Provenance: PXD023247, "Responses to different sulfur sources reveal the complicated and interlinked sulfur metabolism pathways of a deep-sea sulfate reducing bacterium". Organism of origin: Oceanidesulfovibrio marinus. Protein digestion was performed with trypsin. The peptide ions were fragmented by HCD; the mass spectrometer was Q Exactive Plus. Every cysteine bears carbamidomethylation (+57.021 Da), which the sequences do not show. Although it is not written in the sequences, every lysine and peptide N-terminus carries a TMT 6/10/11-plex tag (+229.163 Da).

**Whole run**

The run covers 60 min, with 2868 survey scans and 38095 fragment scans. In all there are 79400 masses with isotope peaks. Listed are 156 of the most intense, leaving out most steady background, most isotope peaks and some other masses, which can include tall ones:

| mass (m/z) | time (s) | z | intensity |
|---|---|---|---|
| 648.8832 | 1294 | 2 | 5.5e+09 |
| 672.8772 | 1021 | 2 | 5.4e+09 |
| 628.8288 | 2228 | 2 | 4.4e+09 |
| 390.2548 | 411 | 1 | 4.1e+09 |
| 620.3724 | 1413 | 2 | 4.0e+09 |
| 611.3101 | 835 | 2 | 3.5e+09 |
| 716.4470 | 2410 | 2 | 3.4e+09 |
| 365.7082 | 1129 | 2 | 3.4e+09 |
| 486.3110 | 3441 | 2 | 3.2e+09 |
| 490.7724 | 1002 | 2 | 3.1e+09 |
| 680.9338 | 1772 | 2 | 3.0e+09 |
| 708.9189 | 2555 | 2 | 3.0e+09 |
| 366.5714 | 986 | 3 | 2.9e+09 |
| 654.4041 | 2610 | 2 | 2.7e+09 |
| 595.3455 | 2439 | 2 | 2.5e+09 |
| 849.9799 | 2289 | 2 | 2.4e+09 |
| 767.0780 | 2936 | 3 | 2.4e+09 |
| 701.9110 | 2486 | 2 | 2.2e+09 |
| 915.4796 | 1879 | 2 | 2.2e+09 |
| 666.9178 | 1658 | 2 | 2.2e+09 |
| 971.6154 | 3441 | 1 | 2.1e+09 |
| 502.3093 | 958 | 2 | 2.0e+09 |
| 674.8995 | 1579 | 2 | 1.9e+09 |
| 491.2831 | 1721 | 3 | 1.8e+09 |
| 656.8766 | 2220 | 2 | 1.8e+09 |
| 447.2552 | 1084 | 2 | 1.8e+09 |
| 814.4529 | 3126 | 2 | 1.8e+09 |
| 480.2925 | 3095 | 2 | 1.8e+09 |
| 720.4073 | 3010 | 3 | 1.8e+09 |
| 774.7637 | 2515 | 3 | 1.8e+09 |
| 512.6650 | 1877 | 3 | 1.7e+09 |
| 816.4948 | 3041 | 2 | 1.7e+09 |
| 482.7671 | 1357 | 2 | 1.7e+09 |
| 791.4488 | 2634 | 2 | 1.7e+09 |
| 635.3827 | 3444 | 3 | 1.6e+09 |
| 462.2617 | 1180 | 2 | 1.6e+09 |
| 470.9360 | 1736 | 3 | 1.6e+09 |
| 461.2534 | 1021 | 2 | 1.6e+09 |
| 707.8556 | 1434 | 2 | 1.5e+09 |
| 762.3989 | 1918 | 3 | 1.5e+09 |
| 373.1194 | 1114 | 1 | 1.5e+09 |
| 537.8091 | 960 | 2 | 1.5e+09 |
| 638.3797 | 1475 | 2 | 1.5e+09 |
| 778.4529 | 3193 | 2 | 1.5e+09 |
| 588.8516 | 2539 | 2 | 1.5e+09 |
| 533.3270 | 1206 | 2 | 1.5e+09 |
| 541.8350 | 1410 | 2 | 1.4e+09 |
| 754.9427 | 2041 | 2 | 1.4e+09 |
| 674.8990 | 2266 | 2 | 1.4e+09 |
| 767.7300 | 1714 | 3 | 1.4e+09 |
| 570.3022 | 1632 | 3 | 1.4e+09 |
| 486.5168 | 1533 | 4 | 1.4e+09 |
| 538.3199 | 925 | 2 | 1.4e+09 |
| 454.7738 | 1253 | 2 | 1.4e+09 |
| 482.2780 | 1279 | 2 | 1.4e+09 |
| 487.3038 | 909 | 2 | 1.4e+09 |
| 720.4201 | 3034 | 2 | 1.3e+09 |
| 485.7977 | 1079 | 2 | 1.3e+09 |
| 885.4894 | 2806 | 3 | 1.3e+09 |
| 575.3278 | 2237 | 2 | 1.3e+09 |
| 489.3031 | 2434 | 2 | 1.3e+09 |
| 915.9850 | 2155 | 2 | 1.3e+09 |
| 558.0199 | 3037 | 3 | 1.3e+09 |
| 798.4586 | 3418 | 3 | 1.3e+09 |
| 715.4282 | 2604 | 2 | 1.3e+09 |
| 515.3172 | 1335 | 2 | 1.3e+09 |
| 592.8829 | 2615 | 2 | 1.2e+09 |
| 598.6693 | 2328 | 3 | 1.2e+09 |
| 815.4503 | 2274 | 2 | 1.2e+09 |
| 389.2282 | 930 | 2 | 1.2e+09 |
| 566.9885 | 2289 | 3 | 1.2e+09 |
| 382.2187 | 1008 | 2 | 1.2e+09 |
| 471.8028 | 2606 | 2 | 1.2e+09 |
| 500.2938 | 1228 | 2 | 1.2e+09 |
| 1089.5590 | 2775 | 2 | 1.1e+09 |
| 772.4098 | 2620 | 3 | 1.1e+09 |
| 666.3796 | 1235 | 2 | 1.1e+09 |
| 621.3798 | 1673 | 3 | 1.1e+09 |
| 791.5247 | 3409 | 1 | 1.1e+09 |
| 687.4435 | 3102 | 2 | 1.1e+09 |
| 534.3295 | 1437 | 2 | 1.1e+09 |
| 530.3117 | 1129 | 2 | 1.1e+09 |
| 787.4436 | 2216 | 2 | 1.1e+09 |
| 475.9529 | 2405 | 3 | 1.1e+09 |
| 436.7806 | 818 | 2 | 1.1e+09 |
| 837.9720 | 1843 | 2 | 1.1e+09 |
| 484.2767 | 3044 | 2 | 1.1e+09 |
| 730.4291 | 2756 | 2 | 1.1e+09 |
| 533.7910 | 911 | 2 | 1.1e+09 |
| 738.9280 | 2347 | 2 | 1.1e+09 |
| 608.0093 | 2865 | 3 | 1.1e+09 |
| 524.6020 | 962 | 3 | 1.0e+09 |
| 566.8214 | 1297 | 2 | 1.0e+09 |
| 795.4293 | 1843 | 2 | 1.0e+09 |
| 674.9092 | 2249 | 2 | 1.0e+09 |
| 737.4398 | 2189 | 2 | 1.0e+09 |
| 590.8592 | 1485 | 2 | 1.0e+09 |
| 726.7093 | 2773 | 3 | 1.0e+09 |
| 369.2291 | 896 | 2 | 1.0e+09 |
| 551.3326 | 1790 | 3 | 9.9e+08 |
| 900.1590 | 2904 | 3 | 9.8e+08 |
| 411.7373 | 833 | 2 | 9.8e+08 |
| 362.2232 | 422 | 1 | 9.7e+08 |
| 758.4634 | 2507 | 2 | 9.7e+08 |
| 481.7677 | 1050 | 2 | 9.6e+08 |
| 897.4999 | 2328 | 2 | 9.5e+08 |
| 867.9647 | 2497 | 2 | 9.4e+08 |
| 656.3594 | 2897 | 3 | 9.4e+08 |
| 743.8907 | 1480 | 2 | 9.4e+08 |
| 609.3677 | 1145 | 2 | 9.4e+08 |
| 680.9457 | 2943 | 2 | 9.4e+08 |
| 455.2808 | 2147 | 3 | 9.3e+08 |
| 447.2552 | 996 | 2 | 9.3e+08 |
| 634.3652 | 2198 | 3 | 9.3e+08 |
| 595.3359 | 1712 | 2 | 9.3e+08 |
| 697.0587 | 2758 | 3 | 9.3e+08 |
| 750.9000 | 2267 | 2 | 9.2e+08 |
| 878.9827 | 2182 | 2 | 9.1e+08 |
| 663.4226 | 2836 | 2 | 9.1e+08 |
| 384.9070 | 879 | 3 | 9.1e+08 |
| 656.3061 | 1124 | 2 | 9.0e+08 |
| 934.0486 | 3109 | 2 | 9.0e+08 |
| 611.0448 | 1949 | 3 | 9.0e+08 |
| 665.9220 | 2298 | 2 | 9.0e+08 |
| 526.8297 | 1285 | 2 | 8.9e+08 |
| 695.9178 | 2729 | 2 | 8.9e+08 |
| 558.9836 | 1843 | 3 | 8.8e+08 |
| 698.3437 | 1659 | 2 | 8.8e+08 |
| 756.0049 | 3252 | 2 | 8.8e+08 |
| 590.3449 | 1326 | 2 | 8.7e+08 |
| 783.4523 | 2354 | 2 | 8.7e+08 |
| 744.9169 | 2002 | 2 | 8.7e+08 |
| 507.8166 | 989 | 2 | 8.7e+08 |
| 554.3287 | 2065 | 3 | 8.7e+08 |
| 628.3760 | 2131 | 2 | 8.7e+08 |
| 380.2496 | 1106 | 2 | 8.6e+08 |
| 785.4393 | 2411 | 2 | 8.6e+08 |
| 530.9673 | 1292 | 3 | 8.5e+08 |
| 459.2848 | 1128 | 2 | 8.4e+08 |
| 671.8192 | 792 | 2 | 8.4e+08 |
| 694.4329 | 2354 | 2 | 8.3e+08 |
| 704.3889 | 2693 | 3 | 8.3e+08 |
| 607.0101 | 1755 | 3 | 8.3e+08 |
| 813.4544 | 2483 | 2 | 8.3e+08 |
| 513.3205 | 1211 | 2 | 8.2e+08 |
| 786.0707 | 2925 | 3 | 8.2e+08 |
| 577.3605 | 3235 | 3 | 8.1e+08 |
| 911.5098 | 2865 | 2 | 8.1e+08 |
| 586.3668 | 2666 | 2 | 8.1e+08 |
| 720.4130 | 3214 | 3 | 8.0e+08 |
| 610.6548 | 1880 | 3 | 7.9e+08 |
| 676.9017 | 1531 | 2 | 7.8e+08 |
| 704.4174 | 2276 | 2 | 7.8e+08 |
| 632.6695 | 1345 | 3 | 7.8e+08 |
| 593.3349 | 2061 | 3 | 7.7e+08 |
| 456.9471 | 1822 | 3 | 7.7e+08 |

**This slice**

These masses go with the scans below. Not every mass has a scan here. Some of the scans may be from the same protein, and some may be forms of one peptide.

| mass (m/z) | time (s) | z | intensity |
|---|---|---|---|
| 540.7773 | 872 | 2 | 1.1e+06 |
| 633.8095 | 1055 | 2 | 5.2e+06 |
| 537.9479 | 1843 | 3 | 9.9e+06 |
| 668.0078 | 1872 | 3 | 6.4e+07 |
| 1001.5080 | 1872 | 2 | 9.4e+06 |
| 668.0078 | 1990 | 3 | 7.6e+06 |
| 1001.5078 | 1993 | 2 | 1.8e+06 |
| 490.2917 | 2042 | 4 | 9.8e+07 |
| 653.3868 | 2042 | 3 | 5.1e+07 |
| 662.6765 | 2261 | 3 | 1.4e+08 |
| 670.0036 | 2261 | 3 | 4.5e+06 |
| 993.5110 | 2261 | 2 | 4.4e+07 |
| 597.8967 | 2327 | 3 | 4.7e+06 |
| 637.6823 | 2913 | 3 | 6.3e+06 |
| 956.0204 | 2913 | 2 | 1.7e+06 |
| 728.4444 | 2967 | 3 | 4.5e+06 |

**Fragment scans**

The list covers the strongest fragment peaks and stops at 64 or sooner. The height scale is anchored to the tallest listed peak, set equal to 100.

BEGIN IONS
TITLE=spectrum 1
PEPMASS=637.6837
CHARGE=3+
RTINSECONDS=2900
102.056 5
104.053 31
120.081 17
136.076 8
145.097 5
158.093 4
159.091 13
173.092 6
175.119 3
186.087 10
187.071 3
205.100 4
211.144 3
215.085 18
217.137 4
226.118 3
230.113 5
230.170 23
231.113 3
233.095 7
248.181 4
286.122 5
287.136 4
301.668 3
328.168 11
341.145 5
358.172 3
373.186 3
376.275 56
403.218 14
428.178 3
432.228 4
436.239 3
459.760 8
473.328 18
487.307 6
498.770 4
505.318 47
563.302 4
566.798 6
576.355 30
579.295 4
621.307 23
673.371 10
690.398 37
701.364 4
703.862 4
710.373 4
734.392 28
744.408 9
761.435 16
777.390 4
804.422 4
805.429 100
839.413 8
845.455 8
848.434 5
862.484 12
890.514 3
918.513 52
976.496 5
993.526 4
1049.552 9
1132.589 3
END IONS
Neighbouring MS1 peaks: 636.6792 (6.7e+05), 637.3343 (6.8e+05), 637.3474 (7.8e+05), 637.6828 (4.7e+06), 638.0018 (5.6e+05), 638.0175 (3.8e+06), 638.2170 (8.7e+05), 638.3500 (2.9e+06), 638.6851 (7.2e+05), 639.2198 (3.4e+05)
Potential peptides:
#1 FEDIAIMTANAQ[Deamidated]K (0.99)
Peak labels:
| m/z | ion |
|---|---|
| 805.429 | b5 |
| 376.275 | y1 |
| 918.513 | b6 |
| 505.318 | y2 |
| 690.398 | y4 |
| 104.053 | Imm-M |
| 576.355 | y3 |
| 734.392 | b4 |
| 230.170 | cleaved tag |
| 621.307 | b3 |
| 215.085 | int. MT-18 |
| 120.081 | Imm-F |
| 761.435 | y5 |
| 862.484 | y6 |
| 673.371 | y4-17 |
| 186.087 | int. AN |
| 744.408 | y5-17 |
| 1049.552 | b7 |
| 845.455 | y6-17 |
| 233.095 | int. MT |
| 173.092 | int. TA |
| 487.307 | y2-18 |
| 102.056 | Imm-E |
| 976.496 | y7-17 |
| 145.097 | int. TA-28 |
| 158.093 | int. AN-28 |
| 993.526 | y7 |
| 287.136 | int. TAN |
| 205.100 | int. MT-28 |
| 890.514 | a6 |
| 1132.589 | b8-18 |
| 358.172 | int. TANA |

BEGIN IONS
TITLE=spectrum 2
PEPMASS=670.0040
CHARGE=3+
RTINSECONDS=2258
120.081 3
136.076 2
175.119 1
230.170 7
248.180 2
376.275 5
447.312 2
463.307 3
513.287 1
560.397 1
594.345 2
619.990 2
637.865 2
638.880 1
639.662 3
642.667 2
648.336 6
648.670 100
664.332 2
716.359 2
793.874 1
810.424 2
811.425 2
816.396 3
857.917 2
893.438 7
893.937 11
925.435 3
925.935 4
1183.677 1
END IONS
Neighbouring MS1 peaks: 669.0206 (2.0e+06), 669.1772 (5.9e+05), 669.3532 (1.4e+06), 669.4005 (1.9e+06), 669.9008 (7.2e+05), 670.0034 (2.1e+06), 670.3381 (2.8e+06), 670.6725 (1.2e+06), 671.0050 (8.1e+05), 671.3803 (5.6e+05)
Potential peptides:
#1 M[Oxidation]AEIMGANISEMSK plus a sodium ion in place of a proton (+21.982 Da), site not determined (0.30)
#2 MAEIM[Oxidation]GANISEMSK plus a sodium ion in place of a proton (+21.982 Da), site not determined (0.10)
Too few site-determining ions to place the modification firmly.
Peak labels, assuming the first:
| m/z | ion |
|---|---|
| 648.670 | parent-64(3+) |
| 230.170 | cleaved tag |
| 376.275 | y1 |
| 463.307 | y2 |
| 816.396 | y13(2+) |
| 594.345 | y3 |
| 716.359 | y11(2+) |
| 513.287 | b3-64 |

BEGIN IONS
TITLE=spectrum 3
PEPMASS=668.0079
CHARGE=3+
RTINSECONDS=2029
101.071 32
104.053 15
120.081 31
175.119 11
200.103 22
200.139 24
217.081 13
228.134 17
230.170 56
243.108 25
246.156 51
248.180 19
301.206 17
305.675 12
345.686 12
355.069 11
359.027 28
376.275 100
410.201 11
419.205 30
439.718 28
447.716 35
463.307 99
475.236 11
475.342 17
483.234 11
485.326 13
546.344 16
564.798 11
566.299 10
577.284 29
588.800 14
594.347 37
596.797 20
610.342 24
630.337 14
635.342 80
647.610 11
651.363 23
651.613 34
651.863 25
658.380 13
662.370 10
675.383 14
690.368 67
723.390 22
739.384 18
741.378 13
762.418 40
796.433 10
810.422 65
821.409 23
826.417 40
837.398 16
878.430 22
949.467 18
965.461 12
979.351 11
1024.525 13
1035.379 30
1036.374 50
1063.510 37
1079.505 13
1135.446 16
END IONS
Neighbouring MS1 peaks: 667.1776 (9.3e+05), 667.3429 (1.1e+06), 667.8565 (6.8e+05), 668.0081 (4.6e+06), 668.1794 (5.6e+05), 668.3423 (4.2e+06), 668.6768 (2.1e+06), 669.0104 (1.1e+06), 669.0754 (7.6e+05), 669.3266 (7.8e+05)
Potential peptides:
#1 M[Oxidation]AEIMGANISEM[Oxidation]SK (0.95)
Peak labels:
| m/z | ion |
|---|---|
| 376.275 | y1 |
| 463.307 | y2 |
| 690.368 | b4 |
| 230.170 | cleaved tag |
| 762.418 | y5-64 |
| 826.417 | y5 |
| 1063.510 | b8 |
| 577.284 | b3 |
| 243.108 | int. GAN |
| 610.342 | y3 |
| 821.409 | b5 |
| 878.430 | b6 |
| 739.384 | y4 |
| 949.467 | b7 |
| 546.344 | y3-64 |
| 104.053 | Imm-M |
| 675.383 | y4-64 |
| 305.675 | y3(2+) |
| 662.370 | a4 |

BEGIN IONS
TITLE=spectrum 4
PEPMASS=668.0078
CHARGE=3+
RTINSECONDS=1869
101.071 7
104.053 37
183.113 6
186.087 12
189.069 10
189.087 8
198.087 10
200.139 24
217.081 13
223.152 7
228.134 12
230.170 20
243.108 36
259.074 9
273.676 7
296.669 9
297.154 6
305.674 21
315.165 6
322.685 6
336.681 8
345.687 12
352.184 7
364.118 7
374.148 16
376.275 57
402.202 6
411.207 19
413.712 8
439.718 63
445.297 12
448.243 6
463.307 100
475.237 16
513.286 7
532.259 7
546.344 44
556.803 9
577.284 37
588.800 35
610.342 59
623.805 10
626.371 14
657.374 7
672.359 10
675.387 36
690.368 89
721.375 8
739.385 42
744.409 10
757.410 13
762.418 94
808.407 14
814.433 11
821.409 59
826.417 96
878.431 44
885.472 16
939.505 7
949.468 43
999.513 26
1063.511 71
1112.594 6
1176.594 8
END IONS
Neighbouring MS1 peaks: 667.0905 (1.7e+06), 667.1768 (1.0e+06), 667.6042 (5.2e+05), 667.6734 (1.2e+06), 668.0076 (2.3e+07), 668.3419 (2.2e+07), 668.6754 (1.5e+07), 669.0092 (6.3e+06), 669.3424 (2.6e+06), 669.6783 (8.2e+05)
Same precursor as scan 3, but 3 min earlier. Shared peaks include that scan's b7, b8, y1, y2, y3, y3(2+), y4 and y5.
Potential peptides:
#1 M[Oxidation]AEIMGANISEM[Oxidation]SK (0.99)
Peak labels:
| m/z | ion |
|---|---|
| 463.307 | y2 |
| 826.417 | y5 |
| 762.418 | y5-64 |
| 690.368 | b4 |
| 1063.511 | b8 |
| 610.342 | y3 |
| 821.409 | b5 |
| 376.275 | y1 |
| 878.431 | b6 |
| 546.344 | y3-64 |
| 949.468 | b7 |
| 739.385 | y4 |
| 104.053 | Imm-M |
| 577.284 | b3 |
| 675.387 | y4-64 |
| 243.108 | int. GAN |
| 999.513 | b8-64 |
| 200.139 | int. NI-28 |
| 305.674 | y3(2+) |
| 230.170 | cleaved tag |
| 374.148 | int. MGAN |
| 885.472 | b7-64 |
| 808.407 | y5-18 |
| 626.371 | b4-64 |
| 757.410 | b5-64 |
| 217.081 | int. SE |
| 445.297 | y2-18 |
| 186.087 | int. AN |
| 228.134 | int. NI |
| 814.433 | b6-64 |
| 189.069 | int. MG |
| 672.359 | b4-18 |
| 296.669 | y3-18(2+) |
| 413.712 | y5(2+) |
| 1176.594 | b9 |
| 721.375 | y4-18 |
| 189.087 | int. SE-28 |
| 364.118 | int. SEM[Oxidation] |
| 513.286 | b3-64 |
| 223.152 | y2-18(2+) |
| 273.676 | y3-64(2+) |
| 939.505 | y6 |
| 297.154 | int. NIS-18 |
| 448.243 | b2 |
| 315.165 | int. NIS |
| 1112.594 | b9-64 |

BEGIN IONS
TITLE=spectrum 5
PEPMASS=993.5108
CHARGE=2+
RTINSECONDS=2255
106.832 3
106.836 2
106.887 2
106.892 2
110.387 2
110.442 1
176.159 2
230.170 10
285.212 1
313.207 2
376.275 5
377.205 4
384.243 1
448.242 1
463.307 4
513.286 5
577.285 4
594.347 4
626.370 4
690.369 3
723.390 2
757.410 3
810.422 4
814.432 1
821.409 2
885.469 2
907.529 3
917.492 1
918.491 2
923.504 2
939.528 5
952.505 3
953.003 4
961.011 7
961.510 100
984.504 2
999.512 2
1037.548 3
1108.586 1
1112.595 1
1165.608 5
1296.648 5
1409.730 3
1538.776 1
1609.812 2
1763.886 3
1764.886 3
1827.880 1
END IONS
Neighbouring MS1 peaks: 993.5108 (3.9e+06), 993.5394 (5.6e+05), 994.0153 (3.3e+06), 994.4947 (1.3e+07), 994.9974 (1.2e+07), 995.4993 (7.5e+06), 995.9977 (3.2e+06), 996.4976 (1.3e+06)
Compared with scan 4, this peptide measures about 15.99 Da lighter. Shared peaks include scan 4's b2, b3, b4, b5, y1 and y2. Moved by the same mass: that scan's y3 to 594.347, y4 to 723.390, y5 to 810.422, y6 to 923.504.
Potential peptides:
#1 M[Oxidation]AEIMGANISEMSK (0.99)
Peak labels:
| m/z | ion |
|---|---|
| 961.510 | parent-64(2+) |
| 230.170 | cleaved tag |
| 376.275 | y1 |
| 513.286 | b3-64 |
| 1165.608 | y9 |
| 1296.648 | y10 |
| 810.422 | y5 |
| 626.370 | b4-64 |
| 463.307 | y2 |
| 594.347 | y3 |
| 577.285 | b3 |
| 377.205 | b1 |
| 757.410 | b5-64 |
| 690.369 | b4 |
| 1037.548 | y7 |
| 1409.730 | y11 |
| 821.409 | b5 |
| 984.504 | parent-18(2+) |
| 1609.812 | y13 |
| 885.469 | b7-64 |
| 723.390 | y4 |
| 999.512 | b8-64 |
| 923.504 | y6 |
| 1112.595 | b9-64 |
| 384.243 | b2-64 |
| 448.242 | b2 |
| 1108.586 | y8 |
| 814.432 | b6-64 |
| 1538.776 | y12 |

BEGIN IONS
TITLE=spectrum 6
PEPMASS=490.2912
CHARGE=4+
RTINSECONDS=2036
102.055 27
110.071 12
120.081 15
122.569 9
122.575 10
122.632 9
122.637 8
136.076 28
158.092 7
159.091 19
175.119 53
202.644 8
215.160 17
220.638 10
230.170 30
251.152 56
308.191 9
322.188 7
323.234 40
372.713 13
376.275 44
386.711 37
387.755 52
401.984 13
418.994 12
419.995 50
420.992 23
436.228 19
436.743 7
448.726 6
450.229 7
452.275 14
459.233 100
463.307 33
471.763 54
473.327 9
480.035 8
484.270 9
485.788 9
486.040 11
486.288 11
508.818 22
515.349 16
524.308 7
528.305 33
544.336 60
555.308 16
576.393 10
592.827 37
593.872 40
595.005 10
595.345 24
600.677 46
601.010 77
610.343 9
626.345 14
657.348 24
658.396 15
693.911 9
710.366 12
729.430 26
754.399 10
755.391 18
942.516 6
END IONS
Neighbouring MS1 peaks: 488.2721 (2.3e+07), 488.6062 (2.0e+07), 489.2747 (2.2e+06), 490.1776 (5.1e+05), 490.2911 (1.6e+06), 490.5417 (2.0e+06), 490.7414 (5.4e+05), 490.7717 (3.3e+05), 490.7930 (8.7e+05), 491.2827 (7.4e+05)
Potential peptides:
#1 RDAAEVALEEIKR (0.98)
Peak labels:
| m/z | ion |
|---|---|
| 544.336 | y7(2+) |
| 251.152 | b2(2+) |
| 471.763 | b7(2+) |
| 175.119 | y1 |
| 387.755 | y4(2+) |
| 323.234 | y3(2+) |
| 593.872 | y8(2+) |
| 592.827 | b9(2+) |
| 386.711 | b5(2+) |
| 528.305 | b8(2+) |
| 230.170 | cleaved tag |
| 102.055 | Imm-E |
| 729.430 | y11(2+) |
| 657.348 | b10(2+) |
| 595.345 | b12(3+) |
| 508.818 | y6(2+) |
| 755.391 | b5-17 |
| 515.349 | y2-17 |
| 555.308 | b3-17 |
| 658.396 | y9(2+) |
| 626.345 | b4-17 |
| 452.275 | y5(2+) |
| 486.288 | parent-18(4+) 13C2 |
| 486.040 | parent-18(4+) 13C |
| 754.399 | b5-18 |
| 693.911 | y10(2+) |
| 485.788 | parent-18(4+) |
| 484.270 | b2-17 |
| 322.188 | b4(2+) |
| 158.092 | y1-17 |
| 942.516 | b7 |

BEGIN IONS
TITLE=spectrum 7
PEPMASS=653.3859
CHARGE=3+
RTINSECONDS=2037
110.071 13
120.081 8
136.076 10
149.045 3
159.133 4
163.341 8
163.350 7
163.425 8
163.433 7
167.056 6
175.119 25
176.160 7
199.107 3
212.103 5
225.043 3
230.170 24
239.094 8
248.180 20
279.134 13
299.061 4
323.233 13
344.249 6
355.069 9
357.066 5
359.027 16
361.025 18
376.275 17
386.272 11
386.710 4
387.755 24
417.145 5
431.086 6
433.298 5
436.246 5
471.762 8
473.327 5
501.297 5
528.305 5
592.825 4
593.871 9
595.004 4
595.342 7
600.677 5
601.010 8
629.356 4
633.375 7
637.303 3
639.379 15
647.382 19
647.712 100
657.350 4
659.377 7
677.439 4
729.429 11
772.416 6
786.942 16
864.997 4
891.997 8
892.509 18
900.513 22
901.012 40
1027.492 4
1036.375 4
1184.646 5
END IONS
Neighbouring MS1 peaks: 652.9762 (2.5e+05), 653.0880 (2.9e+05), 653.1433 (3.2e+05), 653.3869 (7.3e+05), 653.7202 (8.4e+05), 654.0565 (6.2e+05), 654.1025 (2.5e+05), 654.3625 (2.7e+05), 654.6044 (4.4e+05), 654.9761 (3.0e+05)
Same neutral mass as scan 6, in a different charge state and at about the same time. The peaks in common include scan 6's b8(2+), b9(2+), b10(2+), y1, y3(2+), y4(2+), y8(2+) and y11(2+).
Potential peptides:
#1 RDAAEVALEEIKR (0.99)
Peak labels:
| m/z | ion |
|---|---|
| 647.712 | parent-17(3+) |
| 175.119 | y1 |
| 387.755 | y4(2+) |
| 230.170 | cleaved tag |
| 647.382 | parent-18(3+) |
| 892.509 | b12(2+) |
| 786.942 | y12(2+) |
| 323.233 | y3(2+) |
| 386.272 | b1 |
| 729.429 | y11(2+) |
| 593.871 | y8(2+) |
| 471.762 | b7(2+) |
| 772.416 | b5 |
| 436.246 | b6(2+) |
| 1184.646 | b9 |
| 528.305 | b8(2+) |
| 501.297 | b2 |
| 386.710 | b5(2+) |
| 592.825 | b9(2+) |
| 657.350 | b10(2+) |

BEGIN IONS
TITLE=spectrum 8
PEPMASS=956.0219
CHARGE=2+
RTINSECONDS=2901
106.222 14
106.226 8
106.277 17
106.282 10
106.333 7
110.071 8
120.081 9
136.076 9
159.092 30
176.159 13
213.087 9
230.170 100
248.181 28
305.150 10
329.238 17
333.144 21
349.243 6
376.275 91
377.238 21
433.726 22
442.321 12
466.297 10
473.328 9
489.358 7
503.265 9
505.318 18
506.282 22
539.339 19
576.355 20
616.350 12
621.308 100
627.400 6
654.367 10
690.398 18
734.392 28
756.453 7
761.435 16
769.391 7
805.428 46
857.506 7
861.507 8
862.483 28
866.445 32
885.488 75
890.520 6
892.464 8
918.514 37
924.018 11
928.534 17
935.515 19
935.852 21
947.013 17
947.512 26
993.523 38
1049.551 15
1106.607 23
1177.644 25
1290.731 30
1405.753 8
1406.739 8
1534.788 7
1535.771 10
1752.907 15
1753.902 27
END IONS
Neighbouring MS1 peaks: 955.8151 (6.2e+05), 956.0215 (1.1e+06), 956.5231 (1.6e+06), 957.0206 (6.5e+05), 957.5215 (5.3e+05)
The same neutral mass as scan 1, in a different charge state and at about the same time. The peaks in common include scan 1's b7, y1, y2, y3, y4, y5, y6 and y7.
Potential peptides:
#1 FEDIAIMTANAQ[Deamidated]K (0.99)
Peak labels:
| m/z | ion |
|---|---|
| 230.170 | cleaved tag |
| 621.308 | b3 |
| 376.275 | y1 |
| 805.428 | b5 |
| 993.523 | y7 |
| 918.514 | b6 |
| 1290.731 | y10 |
| 734.392 | b4 |
| 862.483 | y6 |
| 947.512 | parent-17(2+) |
| 1177.644 | y9 |
| 1106.607 | y8 |
| 506.282 | b2 |
| 377.238 | b1 |
| 576.355 | y3 |
| 690.398 | y4 |
| 505.318 | y2 |
| 947.013 | parent-18(2+) |
| 761.435 | y5 |
| 1049.551 | b7 |
| 1535.771 | b12 |
| 120.081 | Imm-F |
| 1405.753 | y11 |
| 1534.788 | y12 |
| 890.520 | a6 |
| 349.243 | a1 |

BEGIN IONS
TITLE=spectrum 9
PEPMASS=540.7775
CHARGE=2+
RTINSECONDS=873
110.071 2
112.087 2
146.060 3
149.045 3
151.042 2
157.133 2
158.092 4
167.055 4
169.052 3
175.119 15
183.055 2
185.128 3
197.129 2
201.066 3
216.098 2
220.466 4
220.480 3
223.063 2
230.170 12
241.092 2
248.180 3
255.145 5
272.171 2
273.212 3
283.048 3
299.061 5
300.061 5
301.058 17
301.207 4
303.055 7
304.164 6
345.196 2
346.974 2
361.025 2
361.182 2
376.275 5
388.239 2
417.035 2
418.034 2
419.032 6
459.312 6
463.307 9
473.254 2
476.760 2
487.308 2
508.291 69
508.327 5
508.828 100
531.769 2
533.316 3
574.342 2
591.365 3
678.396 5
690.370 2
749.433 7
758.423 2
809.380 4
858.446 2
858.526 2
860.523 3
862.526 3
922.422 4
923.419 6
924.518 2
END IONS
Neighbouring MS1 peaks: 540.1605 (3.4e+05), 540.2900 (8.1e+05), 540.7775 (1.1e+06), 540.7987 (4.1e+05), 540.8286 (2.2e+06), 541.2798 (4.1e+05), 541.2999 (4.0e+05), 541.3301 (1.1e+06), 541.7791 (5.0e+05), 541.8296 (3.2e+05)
Potential peptides: unidentified

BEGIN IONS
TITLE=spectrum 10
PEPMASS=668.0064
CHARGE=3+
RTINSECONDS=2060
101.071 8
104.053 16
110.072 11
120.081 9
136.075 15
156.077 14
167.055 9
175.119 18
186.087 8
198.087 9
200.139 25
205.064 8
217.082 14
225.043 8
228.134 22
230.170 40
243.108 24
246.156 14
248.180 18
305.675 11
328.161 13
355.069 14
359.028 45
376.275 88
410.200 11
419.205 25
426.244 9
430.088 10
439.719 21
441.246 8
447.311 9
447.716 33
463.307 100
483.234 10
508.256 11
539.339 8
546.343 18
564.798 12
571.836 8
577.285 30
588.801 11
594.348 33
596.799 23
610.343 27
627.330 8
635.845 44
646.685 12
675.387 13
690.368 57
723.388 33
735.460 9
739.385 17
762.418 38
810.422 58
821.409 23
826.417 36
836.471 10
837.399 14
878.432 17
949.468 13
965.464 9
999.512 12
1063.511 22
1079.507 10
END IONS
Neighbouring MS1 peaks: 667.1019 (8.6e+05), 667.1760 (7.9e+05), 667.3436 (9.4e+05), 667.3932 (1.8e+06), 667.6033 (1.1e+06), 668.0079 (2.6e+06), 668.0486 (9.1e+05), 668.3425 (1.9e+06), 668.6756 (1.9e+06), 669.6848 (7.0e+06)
Same precursor as scan 4, but 3 min later. The peaks in common include that scan's b7, b8, y1, y2, y3, y3(2+), y4 and y5.
Potential peptides:
#1 M[Oxidation]AEIMGANISEM[Oxidation]SK (0.90)
#2 M[Oxidation]AEIM[Oxidation]GANISEMSK (0.05)
Too few site-determining ions to place the modification firmly.
Peak labels, assuming the first:
| m/z | ion |
|---|---|
| 463.307 | y2 |
| 376.275 | y1 |
| 690.368 | b4 |
| 230.170 | cleaved tag |
| 762.418 | y5-64 |
| 826.417 | y5 |
| 577.285 | b3 |
| 610.343 | y3 |
| 243.108 | int. GAN |
| 821.409 | b5 |
| 1063.511 | b8 |
| 546.343 | y3-64 |
| 739.385 | y4 |
| 878.432 | b6 |
| 104.053 | Imm-M |
| 949.468 | b7 |
| 675.387 | y4-64 |
| 999.512 | b8-64 |
| 305.675 | y3(2+) |

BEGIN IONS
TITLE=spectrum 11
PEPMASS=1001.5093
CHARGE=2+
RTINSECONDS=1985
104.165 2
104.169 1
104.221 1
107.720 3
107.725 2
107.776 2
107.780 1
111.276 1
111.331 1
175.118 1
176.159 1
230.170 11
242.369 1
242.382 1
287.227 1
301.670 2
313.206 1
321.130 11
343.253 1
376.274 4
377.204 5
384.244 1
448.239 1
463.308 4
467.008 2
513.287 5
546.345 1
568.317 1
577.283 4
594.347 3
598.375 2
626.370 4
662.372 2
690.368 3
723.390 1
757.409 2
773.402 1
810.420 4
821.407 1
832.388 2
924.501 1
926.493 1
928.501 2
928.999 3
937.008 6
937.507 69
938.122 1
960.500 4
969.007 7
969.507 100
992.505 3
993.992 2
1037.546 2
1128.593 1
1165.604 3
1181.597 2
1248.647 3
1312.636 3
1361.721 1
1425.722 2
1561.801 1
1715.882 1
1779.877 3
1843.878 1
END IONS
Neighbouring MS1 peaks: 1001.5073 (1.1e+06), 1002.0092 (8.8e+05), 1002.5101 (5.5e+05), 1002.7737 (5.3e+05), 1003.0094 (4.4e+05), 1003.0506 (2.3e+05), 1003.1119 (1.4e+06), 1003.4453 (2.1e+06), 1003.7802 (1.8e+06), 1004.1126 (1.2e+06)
The same neutral mass as scan 3, at another charge. A modification may sit on another residue here, which would move the fragments between the two sites. Recurring here: that scan's b3, b4, y1 and y2.
Potential peptides:
#1 M[Oxidation]AEIM[Oxidation]GANISEMSK (0.90)
Peak labels:
| m/z | ion |
|---|---|
| 969.507 | parent-64(2+) |
| 230.170 | cleaved tag |
| 513.287 | b3-64 |
| 377.204 | b1 |
| 577.283 | b3 |
| 376.274 | y1 |
| 626.370 | b4-64 |
| 463.308 | y2 |
| 810.420 | y5 |
| 1248.647 | y10-64 |
| 690.368 | b4 |
| 594.347 | y3 |
| 992.505 | parent-18(2+) |
| 1165.604 | y9 |
| 1312.636 | y10 |
| 662.372 | a4 |
| 1425.722 | y11 |
| 1037.546 | y7 |
| 1361.721 | y11-64 |
| 1561.801 | y13-64 |
| 384.244 | b2-64 |
| 773.402 | b5-64 |
| 448.239 | b2 |
| 723.390 | y4 |
| 1128.593 | b9-64 |

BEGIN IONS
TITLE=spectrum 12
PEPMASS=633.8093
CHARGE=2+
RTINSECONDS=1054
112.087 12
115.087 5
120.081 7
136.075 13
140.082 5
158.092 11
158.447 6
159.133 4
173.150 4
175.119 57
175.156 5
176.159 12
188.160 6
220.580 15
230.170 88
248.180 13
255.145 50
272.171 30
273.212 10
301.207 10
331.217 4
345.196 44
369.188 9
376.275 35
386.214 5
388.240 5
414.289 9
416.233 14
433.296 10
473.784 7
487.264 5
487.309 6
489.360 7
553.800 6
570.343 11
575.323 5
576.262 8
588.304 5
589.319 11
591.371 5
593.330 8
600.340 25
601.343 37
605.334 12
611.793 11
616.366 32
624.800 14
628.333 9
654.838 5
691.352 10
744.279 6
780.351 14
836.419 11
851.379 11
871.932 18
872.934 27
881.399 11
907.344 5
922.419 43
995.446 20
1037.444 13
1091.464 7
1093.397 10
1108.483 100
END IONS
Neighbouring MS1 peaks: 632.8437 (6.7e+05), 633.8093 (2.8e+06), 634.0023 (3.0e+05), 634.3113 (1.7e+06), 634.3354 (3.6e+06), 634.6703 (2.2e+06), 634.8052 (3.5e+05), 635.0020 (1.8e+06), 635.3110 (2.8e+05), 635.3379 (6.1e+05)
Potential peptides:
#1 DACGFTNPR (0.99)
Peak labels:
| m/z | ion |
|---|---|
| 230.170 | cleaved tag |
| 175.119 | y1 |
| 255.145 | y2-17 |
| 345.196 | b1 |
| 922.419 | y8 |
| 272.171 | y2 |
| 995.446 | b7 |
| 416.233 | b2 |
| 624.800 | parent-18(2+) |
| 780.351 | b5 |
| 112.087 | Imm-R-17 |
| 881.399 | b6 |
| 158.092 | y1-17 |
| 851.379 | y7 |
| 691.352 | y6 |
| 369.188 | y3-17 |
| 576.262 | b3 |
| 120.081 | Imm-F |
| 487.264 | y4 |
| 386.214 | y3 |
| 388.240 | a2 |

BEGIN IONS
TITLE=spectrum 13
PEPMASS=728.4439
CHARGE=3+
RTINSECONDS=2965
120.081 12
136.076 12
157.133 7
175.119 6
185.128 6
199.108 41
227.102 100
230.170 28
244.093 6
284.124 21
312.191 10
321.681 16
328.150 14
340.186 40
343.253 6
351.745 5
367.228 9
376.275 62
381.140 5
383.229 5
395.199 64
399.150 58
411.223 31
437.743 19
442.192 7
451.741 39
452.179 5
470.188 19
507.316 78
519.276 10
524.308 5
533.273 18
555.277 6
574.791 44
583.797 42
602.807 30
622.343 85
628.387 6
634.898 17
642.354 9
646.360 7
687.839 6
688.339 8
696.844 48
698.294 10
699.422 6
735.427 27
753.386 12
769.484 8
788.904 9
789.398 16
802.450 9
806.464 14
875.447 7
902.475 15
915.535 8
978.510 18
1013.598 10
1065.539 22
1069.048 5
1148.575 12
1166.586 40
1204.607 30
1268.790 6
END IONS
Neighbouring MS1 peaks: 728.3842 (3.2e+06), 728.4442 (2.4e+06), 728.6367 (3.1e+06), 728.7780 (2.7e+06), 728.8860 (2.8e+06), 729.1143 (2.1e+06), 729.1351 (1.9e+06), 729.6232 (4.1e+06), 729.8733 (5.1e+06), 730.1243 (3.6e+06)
Potential peptides:
#1 LSTDVGIPAGLVELGKR (0.45)
Peak labels:
| m/z | ion |
|---|---|
| 230.170 | cleaved tag |
| 634.898 | y10(2+) |
| 802.450 | b6 |
| 915.535 | b7 |
| 769.484 | y13(2+) |
| 646.360 | b4 |
| 175.119 | y1 |
| 1268.790 | y10 |
| 343.253 | b1 |
| 351.745 | y4(2+) |

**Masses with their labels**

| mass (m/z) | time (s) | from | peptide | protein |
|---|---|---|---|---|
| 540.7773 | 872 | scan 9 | unassigned | - |
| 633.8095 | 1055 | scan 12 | DACGFTNPR | Iron-containing alcohol dehydrogenase (A0A6P1Z9T4) |
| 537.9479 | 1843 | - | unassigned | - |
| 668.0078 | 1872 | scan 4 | M[Oxidation]AEIMGANISEM[Oxidation]SK | Iron-containing alcohol dehydrogenase (A0A6P1Z9T4) |
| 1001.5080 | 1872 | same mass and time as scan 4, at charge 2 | M[Oxidation]AEIMGANISEM[Oxidation]SK | Iron-containing alcohol dehydrogenase (A0A6P1Z9T4) |
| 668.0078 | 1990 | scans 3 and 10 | M[Oxidation]AEIMGANISEM[Oxidation]SK | Iron-containing alcohol dehydrogenase (A0A6P1Z9T4) |
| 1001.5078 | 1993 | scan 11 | M[Oxidation]AEIM[Oxidation]GANISEMSK | Iron-containing alcohol dehydrogenase (A0A6P1Z9T4) |
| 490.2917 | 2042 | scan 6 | RDAAEVALEEIKR | Iron-containing alcohol dehydrogenase (A0A6P1Z9T4) |
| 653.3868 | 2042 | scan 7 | RDAAEVALEEIKR | Iron-containing alcohol dehydrogenase (A0A6P1Z9T4) |
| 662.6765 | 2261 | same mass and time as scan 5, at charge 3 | M[Oxidation]AEIMGANISEMSK | Iron-containing alcohol dehydrogenase (A0A6P1Z9T4) |
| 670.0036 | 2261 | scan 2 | M[Oxidation]AEIMGANISEMSK with a sodium ion in place of a proton (+21.982 Da) (unlocalised) (only a guess) | Iron-containing alcohol dehydrogenase (A0A6P1Z9T4), if the peptide is right |
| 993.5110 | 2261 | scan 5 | M[Oxidation]AEIMGANISEMSK | Iron-containing alcohol dehydrogenase (A0A6P1Z9T4) |
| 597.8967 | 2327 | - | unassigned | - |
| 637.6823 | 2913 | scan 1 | FEDIAIMTANAQ[Deamidated]K | Iron-containing alcohol dehydrogenase (A0A6P1Z9T4) |
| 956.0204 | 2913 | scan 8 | FEDIAIMTANAQ[Deamidated]K | Iron-containing alcohol dehydrogenase (A0A6P1Z9T4) |
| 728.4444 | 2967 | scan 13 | LSTDVGIPAGLVELGKR (only a guess) | Iron-containing alcohol dehydrogenase (A0A6P1Z9T4), if the peptide is right |

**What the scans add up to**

- Scans 1, 3, 4, 5, 6, 7, 8, 10, 11 and 12: 4 peptides of Iron-containing alcohol dehydrogenase (DQK91_21595, A0A6P1Z9T4). These scans cover residues 307-333 and 357-378 of its 393 residues. Scans 2 and 13 may belong here too.